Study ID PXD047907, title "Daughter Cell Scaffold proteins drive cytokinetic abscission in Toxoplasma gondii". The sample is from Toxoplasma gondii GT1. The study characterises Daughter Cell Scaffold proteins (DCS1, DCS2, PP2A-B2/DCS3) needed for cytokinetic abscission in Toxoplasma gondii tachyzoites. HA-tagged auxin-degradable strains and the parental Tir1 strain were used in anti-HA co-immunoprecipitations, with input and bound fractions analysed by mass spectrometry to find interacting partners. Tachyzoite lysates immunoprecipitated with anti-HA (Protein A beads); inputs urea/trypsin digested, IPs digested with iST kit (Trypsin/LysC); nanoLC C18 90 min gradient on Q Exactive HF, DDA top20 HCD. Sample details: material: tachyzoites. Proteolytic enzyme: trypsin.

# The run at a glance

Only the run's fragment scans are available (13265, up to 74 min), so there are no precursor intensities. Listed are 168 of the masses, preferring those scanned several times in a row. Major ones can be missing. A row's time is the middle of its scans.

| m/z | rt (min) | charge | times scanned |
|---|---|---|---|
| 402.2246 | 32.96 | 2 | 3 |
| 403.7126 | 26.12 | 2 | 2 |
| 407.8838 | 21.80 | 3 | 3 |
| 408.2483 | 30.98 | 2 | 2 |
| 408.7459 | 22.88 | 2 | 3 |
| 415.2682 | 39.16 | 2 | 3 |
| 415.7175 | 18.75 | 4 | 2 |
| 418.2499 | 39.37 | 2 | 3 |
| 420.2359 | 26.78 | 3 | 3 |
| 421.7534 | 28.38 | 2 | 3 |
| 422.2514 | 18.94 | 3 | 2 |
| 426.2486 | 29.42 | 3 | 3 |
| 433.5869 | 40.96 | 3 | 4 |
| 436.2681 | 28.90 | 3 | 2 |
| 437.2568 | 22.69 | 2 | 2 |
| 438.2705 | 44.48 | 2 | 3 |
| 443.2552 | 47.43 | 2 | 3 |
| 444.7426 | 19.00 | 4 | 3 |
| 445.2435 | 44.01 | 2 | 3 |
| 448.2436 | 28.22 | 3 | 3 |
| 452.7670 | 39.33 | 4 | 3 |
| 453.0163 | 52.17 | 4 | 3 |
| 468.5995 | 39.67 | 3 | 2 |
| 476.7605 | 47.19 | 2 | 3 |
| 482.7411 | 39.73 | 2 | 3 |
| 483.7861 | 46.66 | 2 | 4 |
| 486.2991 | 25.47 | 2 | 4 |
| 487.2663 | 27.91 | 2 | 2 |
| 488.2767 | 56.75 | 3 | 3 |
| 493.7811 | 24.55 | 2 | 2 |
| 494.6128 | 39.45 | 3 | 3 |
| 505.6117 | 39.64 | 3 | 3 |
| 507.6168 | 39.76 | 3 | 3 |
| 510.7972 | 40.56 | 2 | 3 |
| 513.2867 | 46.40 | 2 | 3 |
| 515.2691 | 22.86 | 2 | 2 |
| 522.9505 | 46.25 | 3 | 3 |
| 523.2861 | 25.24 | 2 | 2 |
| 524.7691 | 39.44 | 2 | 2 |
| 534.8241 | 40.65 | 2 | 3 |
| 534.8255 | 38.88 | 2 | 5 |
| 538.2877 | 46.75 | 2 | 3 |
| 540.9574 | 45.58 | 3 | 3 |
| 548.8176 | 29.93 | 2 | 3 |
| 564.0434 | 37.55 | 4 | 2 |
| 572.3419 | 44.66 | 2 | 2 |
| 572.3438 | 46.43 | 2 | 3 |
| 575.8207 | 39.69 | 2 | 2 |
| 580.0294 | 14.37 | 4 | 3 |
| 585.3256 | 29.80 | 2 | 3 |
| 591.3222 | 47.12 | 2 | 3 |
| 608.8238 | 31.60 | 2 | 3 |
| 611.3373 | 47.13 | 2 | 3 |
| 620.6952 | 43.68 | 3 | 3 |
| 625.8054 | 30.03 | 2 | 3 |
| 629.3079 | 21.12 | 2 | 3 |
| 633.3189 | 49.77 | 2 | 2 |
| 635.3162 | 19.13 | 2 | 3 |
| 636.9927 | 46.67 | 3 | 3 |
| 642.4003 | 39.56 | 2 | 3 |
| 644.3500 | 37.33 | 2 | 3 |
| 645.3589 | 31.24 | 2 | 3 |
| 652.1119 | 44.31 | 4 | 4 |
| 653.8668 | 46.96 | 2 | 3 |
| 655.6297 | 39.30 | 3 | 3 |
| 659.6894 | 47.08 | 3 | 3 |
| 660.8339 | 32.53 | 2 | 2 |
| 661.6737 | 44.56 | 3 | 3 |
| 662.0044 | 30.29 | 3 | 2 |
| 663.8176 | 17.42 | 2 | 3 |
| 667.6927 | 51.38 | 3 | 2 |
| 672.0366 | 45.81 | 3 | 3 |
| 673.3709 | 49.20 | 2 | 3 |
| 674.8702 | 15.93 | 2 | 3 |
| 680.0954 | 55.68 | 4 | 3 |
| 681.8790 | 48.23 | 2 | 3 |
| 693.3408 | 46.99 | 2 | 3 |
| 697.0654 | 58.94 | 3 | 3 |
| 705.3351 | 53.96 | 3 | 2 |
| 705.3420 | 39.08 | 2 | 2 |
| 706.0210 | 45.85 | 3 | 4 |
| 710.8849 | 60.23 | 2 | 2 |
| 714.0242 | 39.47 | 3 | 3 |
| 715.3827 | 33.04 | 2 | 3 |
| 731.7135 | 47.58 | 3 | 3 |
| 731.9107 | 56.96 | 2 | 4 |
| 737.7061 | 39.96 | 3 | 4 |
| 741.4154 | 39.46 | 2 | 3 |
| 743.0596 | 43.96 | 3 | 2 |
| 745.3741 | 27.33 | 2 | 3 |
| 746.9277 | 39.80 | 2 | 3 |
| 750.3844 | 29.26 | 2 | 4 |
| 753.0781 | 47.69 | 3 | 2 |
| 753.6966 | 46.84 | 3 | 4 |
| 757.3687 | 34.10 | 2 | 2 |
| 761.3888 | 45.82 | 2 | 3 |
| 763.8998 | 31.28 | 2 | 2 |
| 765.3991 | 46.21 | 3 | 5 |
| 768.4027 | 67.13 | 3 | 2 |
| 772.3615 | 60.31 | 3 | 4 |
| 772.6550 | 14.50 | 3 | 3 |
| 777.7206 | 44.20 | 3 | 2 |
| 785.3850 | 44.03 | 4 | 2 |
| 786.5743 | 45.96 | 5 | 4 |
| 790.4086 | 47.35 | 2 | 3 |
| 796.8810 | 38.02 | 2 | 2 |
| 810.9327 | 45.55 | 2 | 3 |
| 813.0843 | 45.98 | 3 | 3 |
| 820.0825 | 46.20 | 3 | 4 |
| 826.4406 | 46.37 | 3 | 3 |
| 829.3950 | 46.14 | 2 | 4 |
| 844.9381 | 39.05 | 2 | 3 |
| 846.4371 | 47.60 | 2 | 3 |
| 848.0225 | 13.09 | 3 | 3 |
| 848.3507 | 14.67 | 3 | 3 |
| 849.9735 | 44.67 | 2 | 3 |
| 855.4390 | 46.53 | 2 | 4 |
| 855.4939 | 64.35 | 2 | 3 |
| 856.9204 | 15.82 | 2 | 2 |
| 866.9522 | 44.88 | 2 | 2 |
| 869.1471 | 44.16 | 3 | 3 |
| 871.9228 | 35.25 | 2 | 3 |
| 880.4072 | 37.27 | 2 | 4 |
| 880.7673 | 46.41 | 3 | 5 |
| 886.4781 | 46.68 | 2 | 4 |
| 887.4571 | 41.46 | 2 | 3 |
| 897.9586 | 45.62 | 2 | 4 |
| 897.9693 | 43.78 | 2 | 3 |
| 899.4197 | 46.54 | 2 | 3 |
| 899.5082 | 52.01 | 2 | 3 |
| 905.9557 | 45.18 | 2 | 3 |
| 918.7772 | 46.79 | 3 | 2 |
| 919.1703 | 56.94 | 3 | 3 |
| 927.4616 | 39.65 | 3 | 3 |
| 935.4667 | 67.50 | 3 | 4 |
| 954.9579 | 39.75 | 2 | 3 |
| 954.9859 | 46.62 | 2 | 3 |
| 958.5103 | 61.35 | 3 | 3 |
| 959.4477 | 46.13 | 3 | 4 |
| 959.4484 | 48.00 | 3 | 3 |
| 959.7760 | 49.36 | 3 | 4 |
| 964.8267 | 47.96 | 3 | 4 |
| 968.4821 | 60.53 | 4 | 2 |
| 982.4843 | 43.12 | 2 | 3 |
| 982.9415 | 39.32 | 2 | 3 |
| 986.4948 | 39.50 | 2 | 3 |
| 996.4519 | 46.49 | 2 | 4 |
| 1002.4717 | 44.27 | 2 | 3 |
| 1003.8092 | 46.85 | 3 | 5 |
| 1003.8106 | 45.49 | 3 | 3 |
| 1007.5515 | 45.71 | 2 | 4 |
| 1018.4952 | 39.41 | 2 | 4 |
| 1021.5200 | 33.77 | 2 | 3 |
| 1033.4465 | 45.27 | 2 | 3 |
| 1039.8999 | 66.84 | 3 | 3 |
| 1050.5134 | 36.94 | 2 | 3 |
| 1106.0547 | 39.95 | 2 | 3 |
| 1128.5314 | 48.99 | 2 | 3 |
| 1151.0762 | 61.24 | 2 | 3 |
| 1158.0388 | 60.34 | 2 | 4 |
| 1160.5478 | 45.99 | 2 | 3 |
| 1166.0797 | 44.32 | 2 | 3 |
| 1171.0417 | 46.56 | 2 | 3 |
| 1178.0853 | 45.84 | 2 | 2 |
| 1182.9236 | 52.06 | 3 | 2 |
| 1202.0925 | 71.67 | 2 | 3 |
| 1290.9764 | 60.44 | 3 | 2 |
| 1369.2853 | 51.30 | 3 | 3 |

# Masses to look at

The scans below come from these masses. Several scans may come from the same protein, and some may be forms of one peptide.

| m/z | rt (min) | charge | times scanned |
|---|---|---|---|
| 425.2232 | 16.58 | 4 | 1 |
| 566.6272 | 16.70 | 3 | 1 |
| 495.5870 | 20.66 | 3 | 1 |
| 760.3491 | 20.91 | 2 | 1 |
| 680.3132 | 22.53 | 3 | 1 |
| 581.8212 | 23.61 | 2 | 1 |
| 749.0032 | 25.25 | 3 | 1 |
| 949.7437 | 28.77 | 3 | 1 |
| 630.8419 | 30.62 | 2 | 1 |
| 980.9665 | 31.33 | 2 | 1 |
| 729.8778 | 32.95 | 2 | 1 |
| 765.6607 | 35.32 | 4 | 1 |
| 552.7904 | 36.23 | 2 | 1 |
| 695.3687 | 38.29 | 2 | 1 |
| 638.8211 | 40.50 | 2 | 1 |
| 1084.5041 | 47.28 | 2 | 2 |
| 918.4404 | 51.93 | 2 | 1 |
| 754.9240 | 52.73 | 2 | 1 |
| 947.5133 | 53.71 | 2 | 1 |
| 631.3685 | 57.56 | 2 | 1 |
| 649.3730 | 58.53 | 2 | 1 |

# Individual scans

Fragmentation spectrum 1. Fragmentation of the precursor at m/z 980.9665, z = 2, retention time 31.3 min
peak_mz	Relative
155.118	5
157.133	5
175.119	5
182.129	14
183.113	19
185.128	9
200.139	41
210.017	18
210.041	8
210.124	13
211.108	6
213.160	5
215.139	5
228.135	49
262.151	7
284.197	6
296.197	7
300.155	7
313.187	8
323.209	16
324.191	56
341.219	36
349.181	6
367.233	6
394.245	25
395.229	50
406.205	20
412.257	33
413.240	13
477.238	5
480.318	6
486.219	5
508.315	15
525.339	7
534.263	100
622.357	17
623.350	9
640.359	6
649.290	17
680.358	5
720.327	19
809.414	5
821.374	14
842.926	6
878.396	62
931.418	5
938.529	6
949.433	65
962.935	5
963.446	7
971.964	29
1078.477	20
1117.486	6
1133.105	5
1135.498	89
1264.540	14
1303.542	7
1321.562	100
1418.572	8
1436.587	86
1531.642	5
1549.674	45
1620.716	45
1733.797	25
Rank 1: QVLALDGEGEAGTADGAGSSR, 0.99
Identified fragments: int. LA-CO = 157.133, y1 = 175.119, int. LA = 185.128, a2 = 200.139, b2-H2O = 210.124, b2-NH3 = 211.108, int. VL = 213.160, b2 = 228.135, y2 = 262.151, int. VLA = 284.197, int. ALD = 300.155, b3-H2O = 323.209, b3-NH3 = 324.191, b3 = 341.219, y3 = 349.181, b4-H2O = 394.245, b4-NH3 = 395.229, y4 = 406.205, b4 = 412.257, int. LALD = 413.240, y5 = 477.238, b5-NH3 = 508.315, b5 = 525.339, y6 = 534.263, b6-H2O = 622.357, y7 = 649.290, b7-NH3 = 680.358, y8 = 720.327, y9 = 821.374, y10 = 878.396, y11-H2O = 931.418, y11 = 949.433, precursor-H2O++ = 971.964, y12 = 1078.477, y13-H2O = 1117.486, y13 = 1135.498, y14 = 1264.540, y15-H2O = 1303.542, y15 = 1321.562, y16-H2O = 1418.572, y16 = 1436.587, y17 = 1549.674, y18 = 1620.716, y19 = 1733.797

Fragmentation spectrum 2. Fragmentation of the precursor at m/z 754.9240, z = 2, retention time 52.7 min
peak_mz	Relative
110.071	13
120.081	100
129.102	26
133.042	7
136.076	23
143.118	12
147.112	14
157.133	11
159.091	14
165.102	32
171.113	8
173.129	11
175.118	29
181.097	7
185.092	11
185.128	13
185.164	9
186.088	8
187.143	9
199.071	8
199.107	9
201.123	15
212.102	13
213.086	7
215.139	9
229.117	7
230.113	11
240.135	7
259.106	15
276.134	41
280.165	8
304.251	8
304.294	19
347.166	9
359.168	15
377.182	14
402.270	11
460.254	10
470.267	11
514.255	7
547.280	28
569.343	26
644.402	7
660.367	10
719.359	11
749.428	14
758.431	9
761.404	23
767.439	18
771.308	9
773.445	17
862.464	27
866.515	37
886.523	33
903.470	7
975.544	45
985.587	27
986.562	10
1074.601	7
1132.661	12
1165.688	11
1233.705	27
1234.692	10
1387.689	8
Rank 1: FQTFVLEEIAALK, 0.99
Identified fragments: F immonium = 120.081, y1-H2O = 129.102, y1 = 147.112, b2-NH3 = 259.106, b2 = 276.134, b3-H2O = 359.168, b3 = 377.182, y4 = 402.270, y6 = 644.402, y7 = 773.445, y8 = 886.523, y9 = 985.587, y10 = 1132.661, y11 = 1233.705

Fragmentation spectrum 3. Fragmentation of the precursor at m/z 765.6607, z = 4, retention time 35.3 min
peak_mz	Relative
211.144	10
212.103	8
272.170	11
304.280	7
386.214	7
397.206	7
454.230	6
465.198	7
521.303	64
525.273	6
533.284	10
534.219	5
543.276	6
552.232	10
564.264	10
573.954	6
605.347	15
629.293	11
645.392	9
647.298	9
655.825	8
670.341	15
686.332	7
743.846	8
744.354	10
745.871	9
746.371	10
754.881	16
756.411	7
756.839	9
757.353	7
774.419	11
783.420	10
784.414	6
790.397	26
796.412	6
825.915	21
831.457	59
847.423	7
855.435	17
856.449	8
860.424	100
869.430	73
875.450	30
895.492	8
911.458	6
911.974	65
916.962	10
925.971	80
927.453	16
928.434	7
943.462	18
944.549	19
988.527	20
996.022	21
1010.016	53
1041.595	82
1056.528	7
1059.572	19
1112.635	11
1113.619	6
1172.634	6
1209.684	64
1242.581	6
Rank 1: TAAGRPTEREPGSPTAASLPAPLGESLQAVK, 0.90
Identified fragments: int. LP = 211.144, int. PLGE = 397.206, y10++ = 521.303, y12++ = 605.347, y6 = 645.392, b13++ = 655.825, b15-H2O++ = 745.871, b15-NH3++ = 746.371, b15++ = 754.881, b16++ = 790.397, b17++ = 825.915, y8 = 831.457, b18-H2O++ = 860.424, b18++ = 869.430, b19-H2O++ = 916.962, b19++ = 925.971, y9 = 944.549, b21++ = 1010.016, y10 = 1041.595, y11 = 1112.635, y12 = 1209.684

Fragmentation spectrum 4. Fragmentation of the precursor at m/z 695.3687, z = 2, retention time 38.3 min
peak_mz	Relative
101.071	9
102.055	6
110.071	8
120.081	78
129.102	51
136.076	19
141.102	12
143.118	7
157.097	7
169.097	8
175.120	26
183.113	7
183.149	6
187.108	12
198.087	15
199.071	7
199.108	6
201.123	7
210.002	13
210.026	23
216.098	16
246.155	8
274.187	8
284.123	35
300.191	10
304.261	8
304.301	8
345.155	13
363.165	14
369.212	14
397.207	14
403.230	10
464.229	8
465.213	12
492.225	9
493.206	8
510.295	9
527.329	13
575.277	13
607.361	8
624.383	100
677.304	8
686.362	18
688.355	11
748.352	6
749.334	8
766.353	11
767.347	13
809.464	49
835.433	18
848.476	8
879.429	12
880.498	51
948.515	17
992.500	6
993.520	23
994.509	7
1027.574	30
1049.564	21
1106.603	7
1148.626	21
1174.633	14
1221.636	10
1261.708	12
Rank 1: QSFFANAPPALAR, 0.99
Identified fragments: a1 = 101.071, F immonium = 120.081, int. AP-CO = 141.102, int. AP = 169.097, y1 = 175.120, b2-H2O = 198.087, b2-NH3 = 199.071, b2 = 216.098, y2 = 246.155, b3-H2O = 345.155, b3 = 363.165, b4-H2O = 492.225, b4-NH3 = 493.206, y5-NH3 = 510.295, y5 = 527.329, y6-NH3 = 607.361, y6 = 624.383, b6-H2O = 677.304, precursor-H2O++ = 686.362, b7-H2O = 748.352, b7-NH3 = 749.334, b7 = 766.353, y8 = 809.464, y9 = 880.498, y10 = 1027.574, y11 = 1174.633

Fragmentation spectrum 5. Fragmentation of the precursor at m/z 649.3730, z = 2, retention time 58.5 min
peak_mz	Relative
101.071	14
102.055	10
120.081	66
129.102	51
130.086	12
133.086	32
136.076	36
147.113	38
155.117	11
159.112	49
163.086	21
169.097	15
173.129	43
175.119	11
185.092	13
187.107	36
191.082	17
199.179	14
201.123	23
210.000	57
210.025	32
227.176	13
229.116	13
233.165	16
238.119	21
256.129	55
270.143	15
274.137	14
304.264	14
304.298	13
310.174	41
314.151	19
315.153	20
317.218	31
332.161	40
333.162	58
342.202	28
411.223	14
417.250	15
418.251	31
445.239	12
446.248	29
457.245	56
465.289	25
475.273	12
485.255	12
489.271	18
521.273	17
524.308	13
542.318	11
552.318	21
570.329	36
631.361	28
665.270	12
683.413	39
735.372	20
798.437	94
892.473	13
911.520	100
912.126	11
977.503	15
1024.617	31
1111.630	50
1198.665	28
Rank 1: VSSLLDLLFYK, 0.99
Identified fragments: F immonium = 120.081, y1-H2O = 129.102, y1-NH3 = 130.086, Y immonium = 136.076, y1 = 147.113, a2 = 159.112, b2-H2O = 169.097, int. SL-CO = 173.129, b2 = 187.107, int. LL-CO = 199.179, int. SL = 201.123, int. LL = 227.176, int. LD = 229.116, b3-H2O = 256.129, b3 = 274.137, y2 = 310.174, int. LLD = 342.202, y3 = 457.245, int. DLLF = 489.271, y4-H2O = 552.318, y4 = 570.329, y5 = 683.413, y6 = 798.437, y7 = 911.520, y8 = 1024.617, y9 = 1111.630, y10 = 1198.665

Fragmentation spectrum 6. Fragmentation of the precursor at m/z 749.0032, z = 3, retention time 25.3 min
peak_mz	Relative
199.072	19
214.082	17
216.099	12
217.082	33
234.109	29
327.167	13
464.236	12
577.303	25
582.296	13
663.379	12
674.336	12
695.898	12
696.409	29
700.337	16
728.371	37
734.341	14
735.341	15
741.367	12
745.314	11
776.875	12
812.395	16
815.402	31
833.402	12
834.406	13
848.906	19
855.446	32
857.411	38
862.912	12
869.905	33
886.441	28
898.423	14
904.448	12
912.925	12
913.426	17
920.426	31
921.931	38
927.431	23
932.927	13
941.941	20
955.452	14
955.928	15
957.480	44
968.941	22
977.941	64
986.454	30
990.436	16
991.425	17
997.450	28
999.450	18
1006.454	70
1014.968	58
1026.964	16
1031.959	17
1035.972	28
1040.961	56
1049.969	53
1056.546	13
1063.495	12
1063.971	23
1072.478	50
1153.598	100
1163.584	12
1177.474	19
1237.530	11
Rank 1: TN(deam)GEEGRPLLGEGREQDDGSQ, 0.99
Identified fragments: b2-H2O = 199.072, y2-H2O = 216.099, b2 = 217.082, y2 = 234.109, b7 = 745.314, y16-NH3++ = 848.906, y16++ = 857.411, b16++ = 862.912, y17-H2O++ = 912.925, y17-NH3++ = 913.426, b17++ = 920.426, y17++ = 921.931, b9 = 955.452, b18-H2O++ = 968.941, b18++ = 977.941, y18++ = 986.454, b19-H2O++ = 997.450, b19++ = 1006.454, y19++ = 1014.968, b20-H2O++ = 1040.961, b20++ = 1049.969, y20-NH3++ = 1063.971, y20++ = 1072.478, y11 = 1177.474

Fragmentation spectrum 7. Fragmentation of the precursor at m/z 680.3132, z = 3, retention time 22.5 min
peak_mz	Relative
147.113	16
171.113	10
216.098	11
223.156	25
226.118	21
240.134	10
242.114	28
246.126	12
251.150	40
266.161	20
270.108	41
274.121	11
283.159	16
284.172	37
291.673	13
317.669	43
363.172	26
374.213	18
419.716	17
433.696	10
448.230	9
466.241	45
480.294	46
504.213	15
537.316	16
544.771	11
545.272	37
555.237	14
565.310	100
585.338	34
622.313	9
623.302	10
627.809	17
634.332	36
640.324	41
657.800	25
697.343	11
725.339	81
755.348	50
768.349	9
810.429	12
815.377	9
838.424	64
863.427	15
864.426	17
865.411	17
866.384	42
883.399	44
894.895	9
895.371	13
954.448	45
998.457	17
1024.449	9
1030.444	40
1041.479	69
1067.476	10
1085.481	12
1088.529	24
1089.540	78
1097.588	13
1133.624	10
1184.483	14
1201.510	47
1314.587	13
Rank 1: HLSQVC(cam)LC(cam)SAQDC(cam)PVHK, 0.99
Identified fragments: y1 = 147.113, int. SQ = 216.098, a2 = 223.156, int. C(cam)L-CO = 246.126, b2 = 251.150, y2-H2O = 266.161, int. C(cam)L = 274.121, b5++ = 283.159, y2 = 284.172, b6++ = 363.172, b7++ = 419.716, y7-NH3++ = 433.696, b4-H2O = 448.230, b4 = 466.241, y4 = 480.294, a5 = 537.316, b5 = 565.310, y5-NH3 = 623.302, y5 = 640.324, y11++ = 657.800, a6 = 697.343, b6 = 725.339, y6 = 755.348, a7 = 810.429, b7 = 838.424, y7-NH3 = 866.384, y15++ = 894.895, y8 = 954.448, b8 = 998.457, y9-NH3 = 1024.449, y9 = 1041.479, b9-H2O = 1067.476, b9 = 1085.481, y10-NH3 = 1184.483, y10 = 1201.510, y11 = 1314.587

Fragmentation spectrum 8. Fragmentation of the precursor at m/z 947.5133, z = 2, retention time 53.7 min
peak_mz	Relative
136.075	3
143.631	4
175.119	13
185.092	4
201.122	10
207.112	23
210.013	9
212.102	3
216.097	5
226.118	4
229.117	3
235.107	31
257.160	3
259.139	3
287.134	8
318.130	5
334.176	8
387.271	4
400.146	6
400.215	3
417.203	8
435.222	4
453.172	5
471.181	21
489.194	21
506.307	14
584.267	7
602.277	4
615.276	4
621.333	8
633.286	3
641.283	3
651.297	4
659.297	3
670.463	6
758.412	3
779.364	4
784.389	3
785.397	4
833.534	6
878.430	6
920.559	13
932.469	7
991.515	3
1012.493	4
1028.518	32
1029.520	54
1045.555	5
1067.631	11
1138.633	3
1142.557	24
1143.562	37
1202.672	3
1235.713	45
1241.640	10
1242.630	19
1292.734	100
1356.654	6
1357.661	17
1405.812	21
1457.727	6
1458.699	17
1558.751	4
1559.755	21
Rank 1: SDTGGAIGPAFSYGLLLVR, 0.99
Identified fragments: Y immonium = 136.075, y1 = 175.119, int. TGG = 216.097, int. GPA = 226.118, y2-NH3 = 257.160, int. TGGA = 287.134, y3 = 387.271, b5-H2O = 400.146, b6-H2O = 471.181, b6 = 489.194, b7-H2O = 584.267, b7 = 602.277, b8-H2O = 641.283, b8 = 659.297, y6 = 670.463, y7 = 833.534, y8 = 920.559, y9 = 1067.631, y11 = 1235.713, y12 = 1292.734, y13 = 1405.812
Apparently also in the isolation window: SFVTTDVNPFYDAFIR (2+), giving b2 = 235.107, b3 = 334.176, b4 = 435.222, y4 = 506.307, y5 = 621.333, b6 = 651.297, y8 = 1028.518, y9 = 1142.557, y11 = 1356.654, y13 = 1558.751

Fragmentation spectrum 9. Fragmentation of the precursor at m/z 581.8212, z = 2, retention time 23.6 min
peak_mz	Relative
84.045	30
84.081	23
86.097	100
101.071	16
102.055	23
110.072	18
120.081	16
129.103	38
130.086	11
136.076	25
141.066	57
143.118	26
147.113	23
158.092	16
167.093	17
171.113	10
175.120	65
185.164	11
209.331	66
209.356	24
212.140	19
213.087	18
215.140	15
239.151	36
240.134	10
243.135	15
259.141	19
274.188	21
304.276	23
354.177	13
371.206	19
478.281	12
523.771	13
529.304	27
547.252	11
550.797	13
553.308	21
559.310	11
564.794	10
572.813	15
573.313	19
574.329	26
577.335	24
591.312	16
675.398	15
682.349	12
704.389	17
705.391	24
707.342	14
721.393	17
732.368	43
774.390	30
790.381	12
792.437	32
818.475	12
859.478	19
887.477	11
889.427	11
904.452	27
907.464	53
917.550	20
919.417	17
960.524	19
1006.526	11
Rank 1: VRDAFGAGLTR, 0.99
Identified fragments: L/I immonium = 86.097, F immonium = 120.081, y1-NH3 = 158.092, y1 = 175.120, b2-NH3 = 239.151, y2-NH3 = 259.141, b3-NH3 = 354.177, b3 = 371.206, y10-NH3++ = 523.771, precursor-H2O++ = 572.813, precursor-NH3++ = 573.313, y6 = 574.329, y7 = 721.393, b8 = 774.390, y8 = 792.437, a9 = 859.478, b9 = 887.477, y9 = 907.464

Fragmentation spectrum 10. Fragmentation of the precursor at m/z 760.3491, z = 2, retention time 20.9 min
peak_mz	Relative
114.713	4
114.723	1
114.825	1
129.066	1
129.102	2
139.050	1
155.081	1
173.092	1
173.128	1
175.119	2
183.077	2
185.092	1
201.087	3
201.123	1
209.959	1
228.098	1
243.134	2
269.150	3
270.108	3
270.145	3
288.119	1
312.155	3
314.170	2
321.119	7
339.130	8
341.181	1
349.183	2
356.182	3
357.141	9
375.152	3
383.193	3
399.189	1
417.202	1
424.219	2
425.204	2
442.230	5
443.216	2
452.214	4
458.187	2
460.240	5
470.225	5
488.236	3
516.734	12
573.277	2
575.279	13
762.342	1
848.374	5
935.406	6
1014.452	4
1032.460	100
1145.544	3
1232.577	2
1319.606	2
Rank 1: EASSLPSSGEPESSR, 0.99
Identified fragments: a2 = 173.092, int. SL-CO = 173.128, y1 = 175.119, b2-H2O = 183.077, int. PS = 185.092, b2 = 201.087, int. SL = 201.123, b3-H2O = 270.108, b3 = 288.119, y3 = 349.183, b4-H2O = 357.141, b4 = 375.152, int. PSSGE = 458.187, a5 = 460.240, b5-H2O = 470.225, b5 = 488.236, y10++ = 516.734, y11++ = 573.277, y5 = 575.279, y8 = 848.374, y9 = 935.406, y10-H2O = 1014.452, y10 = 1032.460, y11 = 1145.544, y12 = 1232.577, y13 = 1319.606

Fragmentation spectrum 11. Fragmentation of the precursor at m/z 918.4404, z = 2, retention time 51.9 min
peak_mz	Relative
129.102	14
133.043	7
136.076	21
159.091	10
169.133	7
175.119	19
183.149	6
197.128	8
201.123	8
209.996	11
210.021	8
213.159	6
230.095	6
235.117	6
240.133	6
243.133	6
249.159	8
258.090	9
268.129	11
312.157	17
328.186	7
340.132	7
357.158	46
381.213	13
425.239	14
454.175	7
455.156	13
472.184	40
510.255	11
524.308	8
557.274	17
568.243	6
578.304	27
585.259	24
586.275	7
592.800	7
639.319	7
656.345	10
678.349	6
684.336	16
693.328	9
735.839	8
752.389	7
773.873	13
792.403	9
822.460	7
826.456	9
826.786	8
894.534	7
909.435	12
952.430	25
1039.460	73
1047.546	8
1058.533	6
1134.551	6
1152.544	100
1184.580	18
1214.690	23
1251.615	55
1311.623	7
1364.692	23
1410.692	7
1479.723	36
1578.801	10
Rank 1: C(cam)PVDLVLSC(cam)VDNFAAR, 0.99
Identified fragments: a1 = 133.043, int. PV-CO = 169.133, y1 = 175.119, int. PV = 197.128, int. LS = 201.123, int. LV = 213.159, a2 = 230.095, b2 = 258.090, int. PVD = 312.157, int. VDL = 328.186, b3 = 357.158, int. PVDL = 425.239, b4-H2O = 454.175, b4 = 472.184, int. PVDLV = 524.308, y5 = 578.304, a6 = 656.345, b6 = 684.336, y6 = 693.328, y7 = 792.403, precursor-H2O++ = 909.435, y8 = 952.430, y9 = 1039.460, y10 = 1152.544, y11 = 1251.615, y12 = 1364.692, y13 = 1479.723, y14 = 1578.801

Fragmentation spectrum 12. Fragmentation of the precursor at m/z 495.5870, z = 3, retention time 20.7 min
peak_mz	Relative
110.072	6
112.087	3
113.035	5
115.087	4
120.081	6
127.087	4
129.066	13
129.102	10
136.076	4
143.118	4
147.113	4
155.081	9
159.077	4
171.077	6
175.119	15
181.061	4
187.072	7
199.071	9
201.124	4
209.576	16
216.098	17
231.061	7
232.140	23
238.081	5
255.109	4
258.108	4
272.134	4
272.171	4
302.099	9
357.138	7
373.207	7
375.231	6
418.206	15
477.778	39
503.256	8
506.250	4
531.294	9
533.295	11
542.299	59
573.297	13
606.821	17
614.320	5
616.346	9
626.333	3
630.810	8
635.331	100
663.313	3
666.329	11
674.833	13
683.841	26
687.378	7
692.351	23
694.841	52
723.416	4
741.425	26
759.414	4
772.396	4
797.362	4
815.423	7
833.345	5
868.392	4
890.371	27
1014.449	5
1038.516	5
Rank 1: TNGEEGRPLLGEGR, 0.99
Identified fragments: R-NH3 immonium = 112.087, int. GE-CO = 159.077, y1 = 175.119, int. GE = 187.072, b2-NH3 = 199.071, b2 = 216.098, y2 = 232.140, b3-H2O = 255.109, y4 = 418.206, y9++ = 477.778, y5 = 531.294, y10-H2O++ = 533.295, y10++ = 542.299, y11++ = 606.821, y12++ = 635.331, y13-NH3++ = 683.841, y13++ = 692.351, y7-H2O = 723.416, y7 = 741.425

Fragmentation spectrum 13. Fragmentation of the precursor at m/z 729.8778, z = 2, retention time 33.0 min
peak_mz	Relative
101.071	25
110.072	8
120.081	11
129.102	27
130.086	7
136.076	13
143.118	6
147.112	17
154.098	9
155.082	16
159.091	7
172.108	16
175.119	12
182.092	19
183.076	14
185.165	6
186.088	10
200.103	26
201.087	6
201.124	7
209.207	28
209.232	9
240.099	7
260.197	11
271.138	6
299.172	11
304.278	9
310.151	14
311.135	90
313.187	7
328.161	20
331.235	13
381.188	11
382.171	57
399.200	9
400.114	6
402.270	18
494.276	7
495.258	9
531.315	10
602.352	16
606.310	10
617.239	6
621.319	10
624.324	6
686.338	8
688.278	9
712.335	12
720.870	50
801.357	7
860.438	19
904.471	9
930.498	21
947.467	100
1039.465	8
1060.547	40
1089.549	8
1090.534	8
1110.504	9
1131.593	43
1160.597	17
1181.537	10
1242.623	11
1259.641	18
Rank 1: QAQALSEEAEAALK, 0.99
Identified fragments: a1 = 101.071, y1-H2O = 129.102, y1-NH3 = 130.086, y1 = 147.112, a2 = 172.108, b2-H2O = 182.092, b2-NH3 = 183.076, b2 = 200.103, int. EA = 201.087, int. LS = 201.124, y2 = 260.197, b3-H2O = 310.151, b3-NH3 = 311.135, int. QAL = 313.187, b3 = 328.161, y3 = 331.235, b4-H2O = 381.188, b4-NH3 = 382.171, b4 = 399.200, y4 = 402.270, b5-H2O = 494.276, b5-NH3 = 495.258, y5 = 531.315, y6 = 602.352, y12-H2O++ = 621.319, precursor-H2O++ = 720.870, y8 = 860.438, y9 = 947.467, b10-H2O = 1039.465, y10 = 1060.547, b11-H2O = 1110.504, y11 = 1131.593, b12-H2O = 1181.537, y12-NH3 = 1242.623, y12 = 1259.641

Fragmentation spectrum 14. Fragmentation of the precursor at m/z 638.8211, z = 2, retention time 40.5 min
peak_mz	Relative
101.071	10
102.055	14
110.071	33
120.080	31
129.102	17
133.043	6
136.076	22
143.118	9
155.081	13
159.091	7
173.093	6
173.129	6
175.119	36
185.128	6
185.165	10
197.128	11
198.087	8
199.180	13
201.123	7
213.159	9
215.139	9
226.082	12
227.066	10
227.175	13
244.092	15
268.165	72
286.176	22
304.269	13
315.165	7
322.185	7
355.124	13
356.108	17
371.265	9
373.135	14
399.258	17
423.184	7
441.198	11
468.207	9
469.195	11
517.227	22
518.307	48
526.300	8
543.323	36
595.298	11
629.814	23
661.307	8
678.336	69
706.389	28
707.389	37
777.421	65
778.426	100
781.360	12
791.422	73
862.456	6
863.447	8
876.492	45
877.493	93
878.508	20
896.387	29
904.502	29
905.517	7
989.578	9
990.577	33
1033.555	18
Rank 1: QDEILC(cam)PVFR, 0.99
Identified fragments: a1 = 101.071, E immonium = 102.055, F immonium = 120.080, C(cam) immonium = 133.043, y1 = 175.119, b2-H2O = 226.082, b2-NH3 = 227.066, b2 = 244.092, y2 = 322.185, b3-H2O = 355.124, b3-NH3 = 356.108, b3 = 373.135, b4-H2O = 468.207, b4-NH3 = 469.195, y4 = 518.307, precursor-H2O++ = 629.814, y5-NH3 = 661.307, y5 = 678.336, y6 = 791.422, y7 = 904.502, y8 = 1033.555
Apparently also in the isolation window: ATLLVAYPASIR (2+), giving b2 = 173.093, b3 = 286.176, b4 = 399.258, y5 = 543.323, y6 = 706.389, y7 = 777.421, y8 = 876.492, y9 = 989.578

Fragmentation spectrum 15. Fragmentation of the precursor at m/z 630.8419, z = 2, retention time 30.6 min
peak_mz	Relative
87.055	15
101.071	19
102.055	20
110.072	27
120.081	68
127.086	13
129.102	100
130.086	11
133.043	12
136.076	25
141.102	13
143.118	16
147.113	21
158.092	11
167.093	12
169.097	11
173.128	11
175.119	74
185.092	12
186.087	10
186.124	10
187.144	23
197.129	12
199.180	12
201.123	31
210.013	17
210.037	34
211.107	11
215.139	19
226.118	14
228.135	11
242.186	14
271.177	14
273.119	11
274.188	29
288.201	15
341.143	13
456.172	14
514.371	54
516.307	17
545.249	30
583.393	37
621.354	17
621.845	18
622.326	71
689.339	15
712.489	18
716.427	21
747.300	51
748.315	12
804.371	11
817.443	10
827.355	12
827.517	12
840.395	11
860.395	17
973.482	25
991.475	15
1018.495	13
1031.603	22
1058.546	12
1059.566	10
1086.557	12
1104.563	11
Rank 1: RLC(cam)DSDLLLR, 0.99
Identified fragments: C(cam) immonium = 133.043, y1-NH3 = 158.092, y1 = 175.119, y2-NH3 = 271.177, y2 = 288.201, y4 = 514.371, b4 = 545.249, precursor-H2O++ = 621.845, precursor-NH3++ = 622.326, y6 = 716.427, b6 = 747.300, b7 = 860.395, b8 = 973.482, y8 = 991.475, b9 = 1086.557, y9 = 1104.563

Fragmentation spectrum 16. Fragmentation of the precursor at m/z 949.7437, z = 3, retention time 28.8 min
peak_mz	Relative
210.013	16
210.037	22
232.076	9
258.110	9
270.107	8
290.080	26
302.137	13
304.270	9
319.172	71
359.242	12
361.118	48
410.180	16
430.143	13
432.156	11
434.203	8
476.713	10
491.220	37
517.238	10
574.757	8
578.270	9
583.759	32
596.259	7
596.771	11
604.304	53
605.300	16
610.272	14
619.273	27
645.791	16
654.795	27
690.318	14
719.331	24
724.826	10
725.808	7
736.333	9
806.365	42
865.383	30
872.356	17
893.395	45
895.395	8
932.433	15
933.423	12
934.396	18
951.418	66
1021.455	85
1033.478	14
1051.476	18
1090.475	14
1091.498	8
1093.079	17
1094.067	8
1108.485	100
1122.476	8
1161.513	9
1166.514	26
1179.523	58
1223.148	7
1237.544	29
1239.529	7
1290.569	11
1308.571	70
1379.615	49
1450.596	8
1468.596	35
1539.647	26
Rank 1: GGASHPASAESVDAAAC(cam)EASAGSSDLGDGSR, 0.99
Identified fragments: int. AC(cam) = 232.076, int. DAA = 258.110, int. C(cam)E = 290.080, int. SVD = 302.137, y3 = 319.172, int. AC(cam)E = 361.118, b5 = 410.180, int. AAC(cam)E = 432.156, y4 = 434.203, b11++ = 476.713, y5 = 491.220, b12-H2O++ = 517.238, b13-H2O++ = 574.757, b7 = 578.270, b13++ = 583.759, y6 = 604.304, b14-H2O++ = 610.272, b14++ = 619.273, b15-H2O++ = 645.791, b15++ = 654.795, b16++ = 690.318, y7 = 719.331, y15-H2O++ = 725.808, b9 = 736.333, y8 = 806.365, b10 = 865.383, y9 = 893.395, b11-H2O = 934.396, y11 = 1021.455, b12-H2O = 1033.478, b12 = 1051.476, y12-H2O = 1090.475, y12 = 1108.485, b25++ = 1122.476, y13-H2O = 1161.513, b13 = 1166.514, y13 = 1179.523, b14 = 1237.544, b15-H2O = 1290.569, b15 = 1308.571, b16 = 1379.615, y15-H2O = 1450.596, y15 = 1468.596, b17 = 1539.647

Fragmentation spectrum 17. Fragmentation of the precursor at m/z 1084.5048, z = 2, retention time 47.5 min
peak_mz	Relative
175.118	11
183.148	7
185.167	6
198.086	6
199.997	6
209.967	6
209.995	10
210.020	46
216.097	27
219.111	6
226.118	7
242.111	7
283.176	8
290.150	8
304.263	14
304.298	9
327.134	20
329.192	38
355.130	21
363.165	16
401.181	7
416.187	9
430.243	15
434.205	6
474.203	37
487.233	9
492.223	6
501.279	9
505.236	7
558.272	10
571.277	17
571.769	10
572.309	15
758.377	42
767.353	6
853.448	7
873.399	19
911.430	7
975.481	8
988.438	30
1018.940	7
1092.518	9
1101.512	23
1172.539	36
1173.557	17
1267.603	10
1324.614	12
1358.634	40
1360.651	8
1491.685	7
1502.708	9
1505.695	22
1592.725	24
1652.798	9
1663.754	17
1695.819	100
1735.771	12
Rank 1: SQFAAASFWAIDDGEAATPGR, 0.99
Identified fragments: y1 = 175.118, b2-H2O = 198.086, b2 = 216.097, int. FA = 219.111, int. FAA = 290.150, y3 = 329.192, b3 = 363.165, b4-H2O = 416.187, y4 = 430.243, b4 = 434.205, b5-H2O = 487.233, int. ASFW = 492.223, y5 = 501.279, b5 = 505.236, b6-H2O = 558.272, y6 = 572.309, y8 = 758.377, y9 = 873.399, y10 = 988.438, y11 = 1101.512, y12 = 1172.539, y13 = 1358.634, y14 = 1505.695, y15 = 1592.725, y16 = 1663.754

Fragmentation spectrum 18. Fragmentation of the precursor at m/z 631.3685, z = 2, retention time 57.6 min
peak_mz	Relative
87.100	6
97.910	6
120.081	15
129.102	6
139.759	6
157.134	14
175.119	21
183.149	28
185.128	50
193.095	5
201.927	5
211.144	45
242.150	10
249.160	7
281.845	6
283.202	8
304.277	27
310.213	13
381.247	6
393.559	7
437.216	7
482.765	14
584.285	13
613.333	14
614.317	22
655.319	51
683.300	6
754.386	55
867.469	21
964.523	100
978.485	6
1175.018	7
Rank 1: LALPLVAFFDR, 0.99
Identified fragments: F immonium = 120.081, a2 = 157.134, y1 = 175.119, int. LP-CO = 183.149, b2 = 185.128, int. LP = 211.144, int. PLV = 310.213, int. PLVA = 381.247, y3 = 437.216, y8++ = 482.765, y4 = 584.285, y5 = 655.319, y6 = 754.386, y7 = 867.469, y8 = 964.523

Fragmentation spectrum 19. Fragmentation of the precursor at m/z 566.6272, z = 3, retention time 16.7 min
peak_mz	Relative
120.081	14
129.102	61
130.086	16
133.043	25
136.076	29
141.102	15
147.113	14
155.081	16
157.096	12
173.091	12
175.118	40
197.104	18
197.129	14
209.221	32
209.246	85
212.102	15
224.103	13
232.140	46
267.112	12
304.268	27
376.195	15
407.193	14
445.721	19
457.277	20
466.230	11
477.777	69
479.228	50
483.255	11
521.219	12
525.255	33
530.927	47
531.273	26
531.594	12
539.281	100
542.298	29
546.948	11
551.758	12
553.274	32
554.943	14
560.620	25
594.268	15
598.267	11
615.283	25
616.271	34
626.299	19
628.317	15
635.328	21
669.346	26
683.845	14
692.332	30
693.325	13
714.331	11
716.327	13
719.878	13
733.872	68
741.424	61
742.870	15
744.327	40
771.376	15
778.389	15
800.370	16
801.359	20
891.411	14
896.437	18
Compared with scan 12, the neutral mass is about 213.12 Da heavier. Shared peaks include that scan's y1, y2, y7, y9++, y10++ and y12++.
Rank 1: GRTNGEEGRPLLGEGR, 0.99
Identified fragments: y1 = 175.118, b2-NH3 = 197.104, y2 = 232.140, y9++ = 477.777, b9++ = 479.228, y10++ = 542.298, precursor-H2O+++ = 560.620, b6 = 615.283, y12++ = 635.328, b13++ = 669.346, y13-NH3++ = 683.845, a7 = 716.327, b14++ = 733.872, y7 = 741.424, y14++ = 742.870, b7 = 744.327

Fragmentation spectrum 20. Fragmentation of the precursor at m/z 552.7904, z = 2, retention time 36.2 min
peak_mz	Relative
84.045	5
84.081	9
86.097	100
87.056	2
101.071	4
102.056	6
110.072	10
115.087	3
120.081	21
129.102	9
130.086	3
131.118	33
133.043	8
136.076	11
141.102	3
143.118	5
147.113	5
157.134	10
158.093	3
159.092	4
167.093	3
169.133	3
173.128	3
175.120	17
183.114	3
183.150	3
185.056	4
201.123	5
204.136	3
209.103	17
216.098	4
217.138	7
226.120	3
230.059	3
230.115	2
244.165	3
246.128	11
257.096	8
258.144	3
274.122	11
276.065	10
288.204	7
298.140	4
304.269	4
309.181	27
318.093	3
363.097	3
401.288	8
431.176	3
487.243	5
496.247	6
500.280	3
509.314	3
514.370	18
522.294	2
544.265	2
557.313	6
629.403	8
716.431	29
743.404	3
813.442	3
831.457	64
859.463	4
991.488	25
Against scan 15, this peptide measures about 156.10 Da lighter. Shared peaks include that scan's y1, y2, y4, y6 and y8.
Rank 1: LC(cam)DSDLLLR, 0.99
Identified fragments: L/I immonium = 86.097, C(cam) immonium = 133.043, y1-NH3 = 158.093, y1 = 175.120, a2 = 246.128, b2 = 274.122, int. C(cam)D = 276.065, y2 = 288.204, int. DSD = 318.093, int. C(cam)DS = 363.097, y3 = 401.288, int. DSDL = 431.176, y8-H2O++ = 487.243, y8++ = 496.247, y4 = 514.370, y5 = 629.403, y6 = 716.431, y7-H2O = 813.442, y7 = 831.457, y8 = 991.488

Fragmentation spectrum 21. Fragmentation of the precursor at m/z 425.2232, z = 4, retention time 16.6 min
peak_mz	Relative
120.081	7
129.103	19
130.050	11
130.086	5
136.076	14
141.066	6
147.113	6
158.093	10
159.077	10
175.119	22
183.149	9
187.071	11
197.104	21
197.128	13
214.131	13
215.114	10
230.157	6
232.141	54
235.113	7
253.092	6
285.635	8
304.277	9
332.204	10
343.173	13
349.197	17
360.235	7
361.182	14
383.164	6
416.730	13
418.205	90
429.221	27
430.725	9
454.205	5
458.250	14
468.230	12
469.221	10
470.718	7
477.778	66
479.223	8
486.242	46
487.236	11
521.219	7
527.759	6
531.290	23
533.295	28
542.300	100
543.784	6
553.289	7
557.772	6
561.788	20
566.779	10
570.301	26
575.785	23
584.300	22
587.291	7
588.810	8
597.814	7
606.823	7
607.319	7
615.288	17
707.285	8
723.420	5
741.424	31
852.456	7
Same neutral mass as scan 19, in a different charge state and at about the same time. The peaks in common include that scan's b6, y1, y2, y7, y9++ and y10++.
Rank 1: GRTNGEEGRPLLGEGR, 0.99
Identified fragments: b3++ = 158.093, int. GE-CO = 159.077, y1 = 175.119, int. GE = 187.071, b2-NH3 = 197.104, b2 = 214.131, b4++ = 215.114, y2 = 232.141, b5-NH3++ = 235.113, y3-H2O = 343.173, y3 = 361.182, y4 = 418.205, b4 = 429.221, a5 = 458.250, b5-H2O = 468.230, b5-NH3 = 469.221, b9-NH3++ = 470.718, y9++ = 477.778, b5 = 486.242, b10++ = 527.759, y5 = 531.290, y10-H2O++ = 533.295, y10++ = 542.300, b11-NH3++ = 575.785, b11++ = 584.300, a6 = 587.291, y11-H2O++ = 597.814, y11++ = 606.823, y11++ isotope = 607.319, b6 = 615.288, y7-H2O = 723.420, y7 = 741.424

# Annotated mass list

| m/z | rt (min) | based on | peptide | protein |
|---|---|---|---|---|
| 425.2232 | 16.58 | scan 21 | GRTNGEEGRPLLGEGR | Rhoptry protein ROP1 (S7W7R3) |
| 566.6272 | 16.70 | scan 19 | GRTNGEEGRPLLGEGR | Rhoptry protein ROP1 (S7W7R3) |
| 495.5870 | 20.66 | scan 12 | TNGEEGRPLLGEGR | Rhoptry protein ROP1 (S7W7R3) |
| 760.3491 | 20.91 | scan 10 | EASSLPSSGEPESSR | Uncharacterized protein (S7VMU7) |
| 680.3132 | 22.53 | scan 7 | HLSQVC(cam)LC(cam)SAQDC(cam)PVHK | Uncharacterized protein (S7VMU7) |
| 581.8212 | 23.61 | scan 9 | VRDAFGAGLTR | Rhoptry protein ROP1 (S7W7R3) |
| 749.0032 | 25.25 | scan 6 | TN(deam)GEEGRPLLGEGREQDDGSQ | Rhoptry protein ROP1 (S7W7R3) |
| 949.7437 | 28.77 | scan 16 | GGASHPASAESVDAAAC(cam)EASAGSSDLGDGSR | Uncharacterized protein (S7VMU7) |
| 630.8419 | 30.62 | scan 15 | RLC(cam)DSDLLLR | Uncharacterized protein (S7VMU7) |
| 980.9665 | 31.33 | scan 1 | QVLALDGEGEAGTADGAGSSR | Uncharacterized protein (S7VMU7) |
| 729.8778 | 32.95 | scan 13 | QAQALSEEAEAALK | Uncharacterized protein (S7VMU7) |
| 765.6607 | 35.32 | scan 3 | TAAGRPTEREPGSPTAASLPAPLGESLQAVK | Uncharacterized protein (S7VMU7) |
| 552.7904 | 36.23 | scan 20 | LC(cam)DSDLLLR | Uncharacterized protein (S7VMU7) |
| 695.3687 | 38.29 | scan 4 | QSFFANAPPALAR | Uncharacterized protein (S7VMU7) |
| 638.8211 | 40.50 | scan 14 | QDEILC(cam)PVFR | Uncharacterized protein (S7VMU7) |
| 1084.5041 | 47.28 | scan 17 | SQFAAASFWAIDDGEAATPGR | Uncharacterized protein (S7VMU7) |
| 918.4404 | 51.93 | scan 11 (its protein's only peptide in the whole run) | C(cam)PVDLVLSC(cam)VDNFAAR | Ubiquitin-like modifier-activating enzyme 5 (S7V2Q1) (rests on one peptide) |
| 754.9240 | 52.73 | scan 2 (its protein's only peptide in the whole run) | FQTFVLEEIAALK | Putative SF-assemblin (S7V259) (rests on one peptide) |
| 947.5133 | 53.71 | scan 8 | SDTGGAIGPAFSYGLLLVR | Uncharacterized protein (S7VMU7) |
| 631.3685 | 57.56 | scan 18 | LALPLVAFFDR | Symplekin C-terminal domain-containing protein (S7W9Q9) |
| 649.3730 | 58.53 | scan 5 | VSSLLDLLFYK | Symplekin C-terminal domain-containing protein (S7W9Q9) |

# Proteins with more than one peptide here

- Scans 1, 3, 4, 7, 8, 10, 13, 14, 15, 16, 17 and 20: 12 peptides of Uncharacterized protein (TGGT1_244690, S7VMU7). These scans cover residues 86-106, 124-154, 176-185, 200-209, 253-273, 304-318, 338-356, 400-412, 499-529 and 536-566 of its 623 residues.
- Scans 5 and 18: 2 peptides of Symplekin C-terminal domain-containing protein (TGGT1_247330, S7W9Q9). These scans cover residues 1096-1106 and 1703-1713 of its 1940 residues.
- Scans 6, 9, 12, 19 and 21: 4 peptides of Rhoptry protein ROP1 (TGGT1_309590, S7W7R3). These scans cover residues 419-429 and 434-456 of its 456 residues.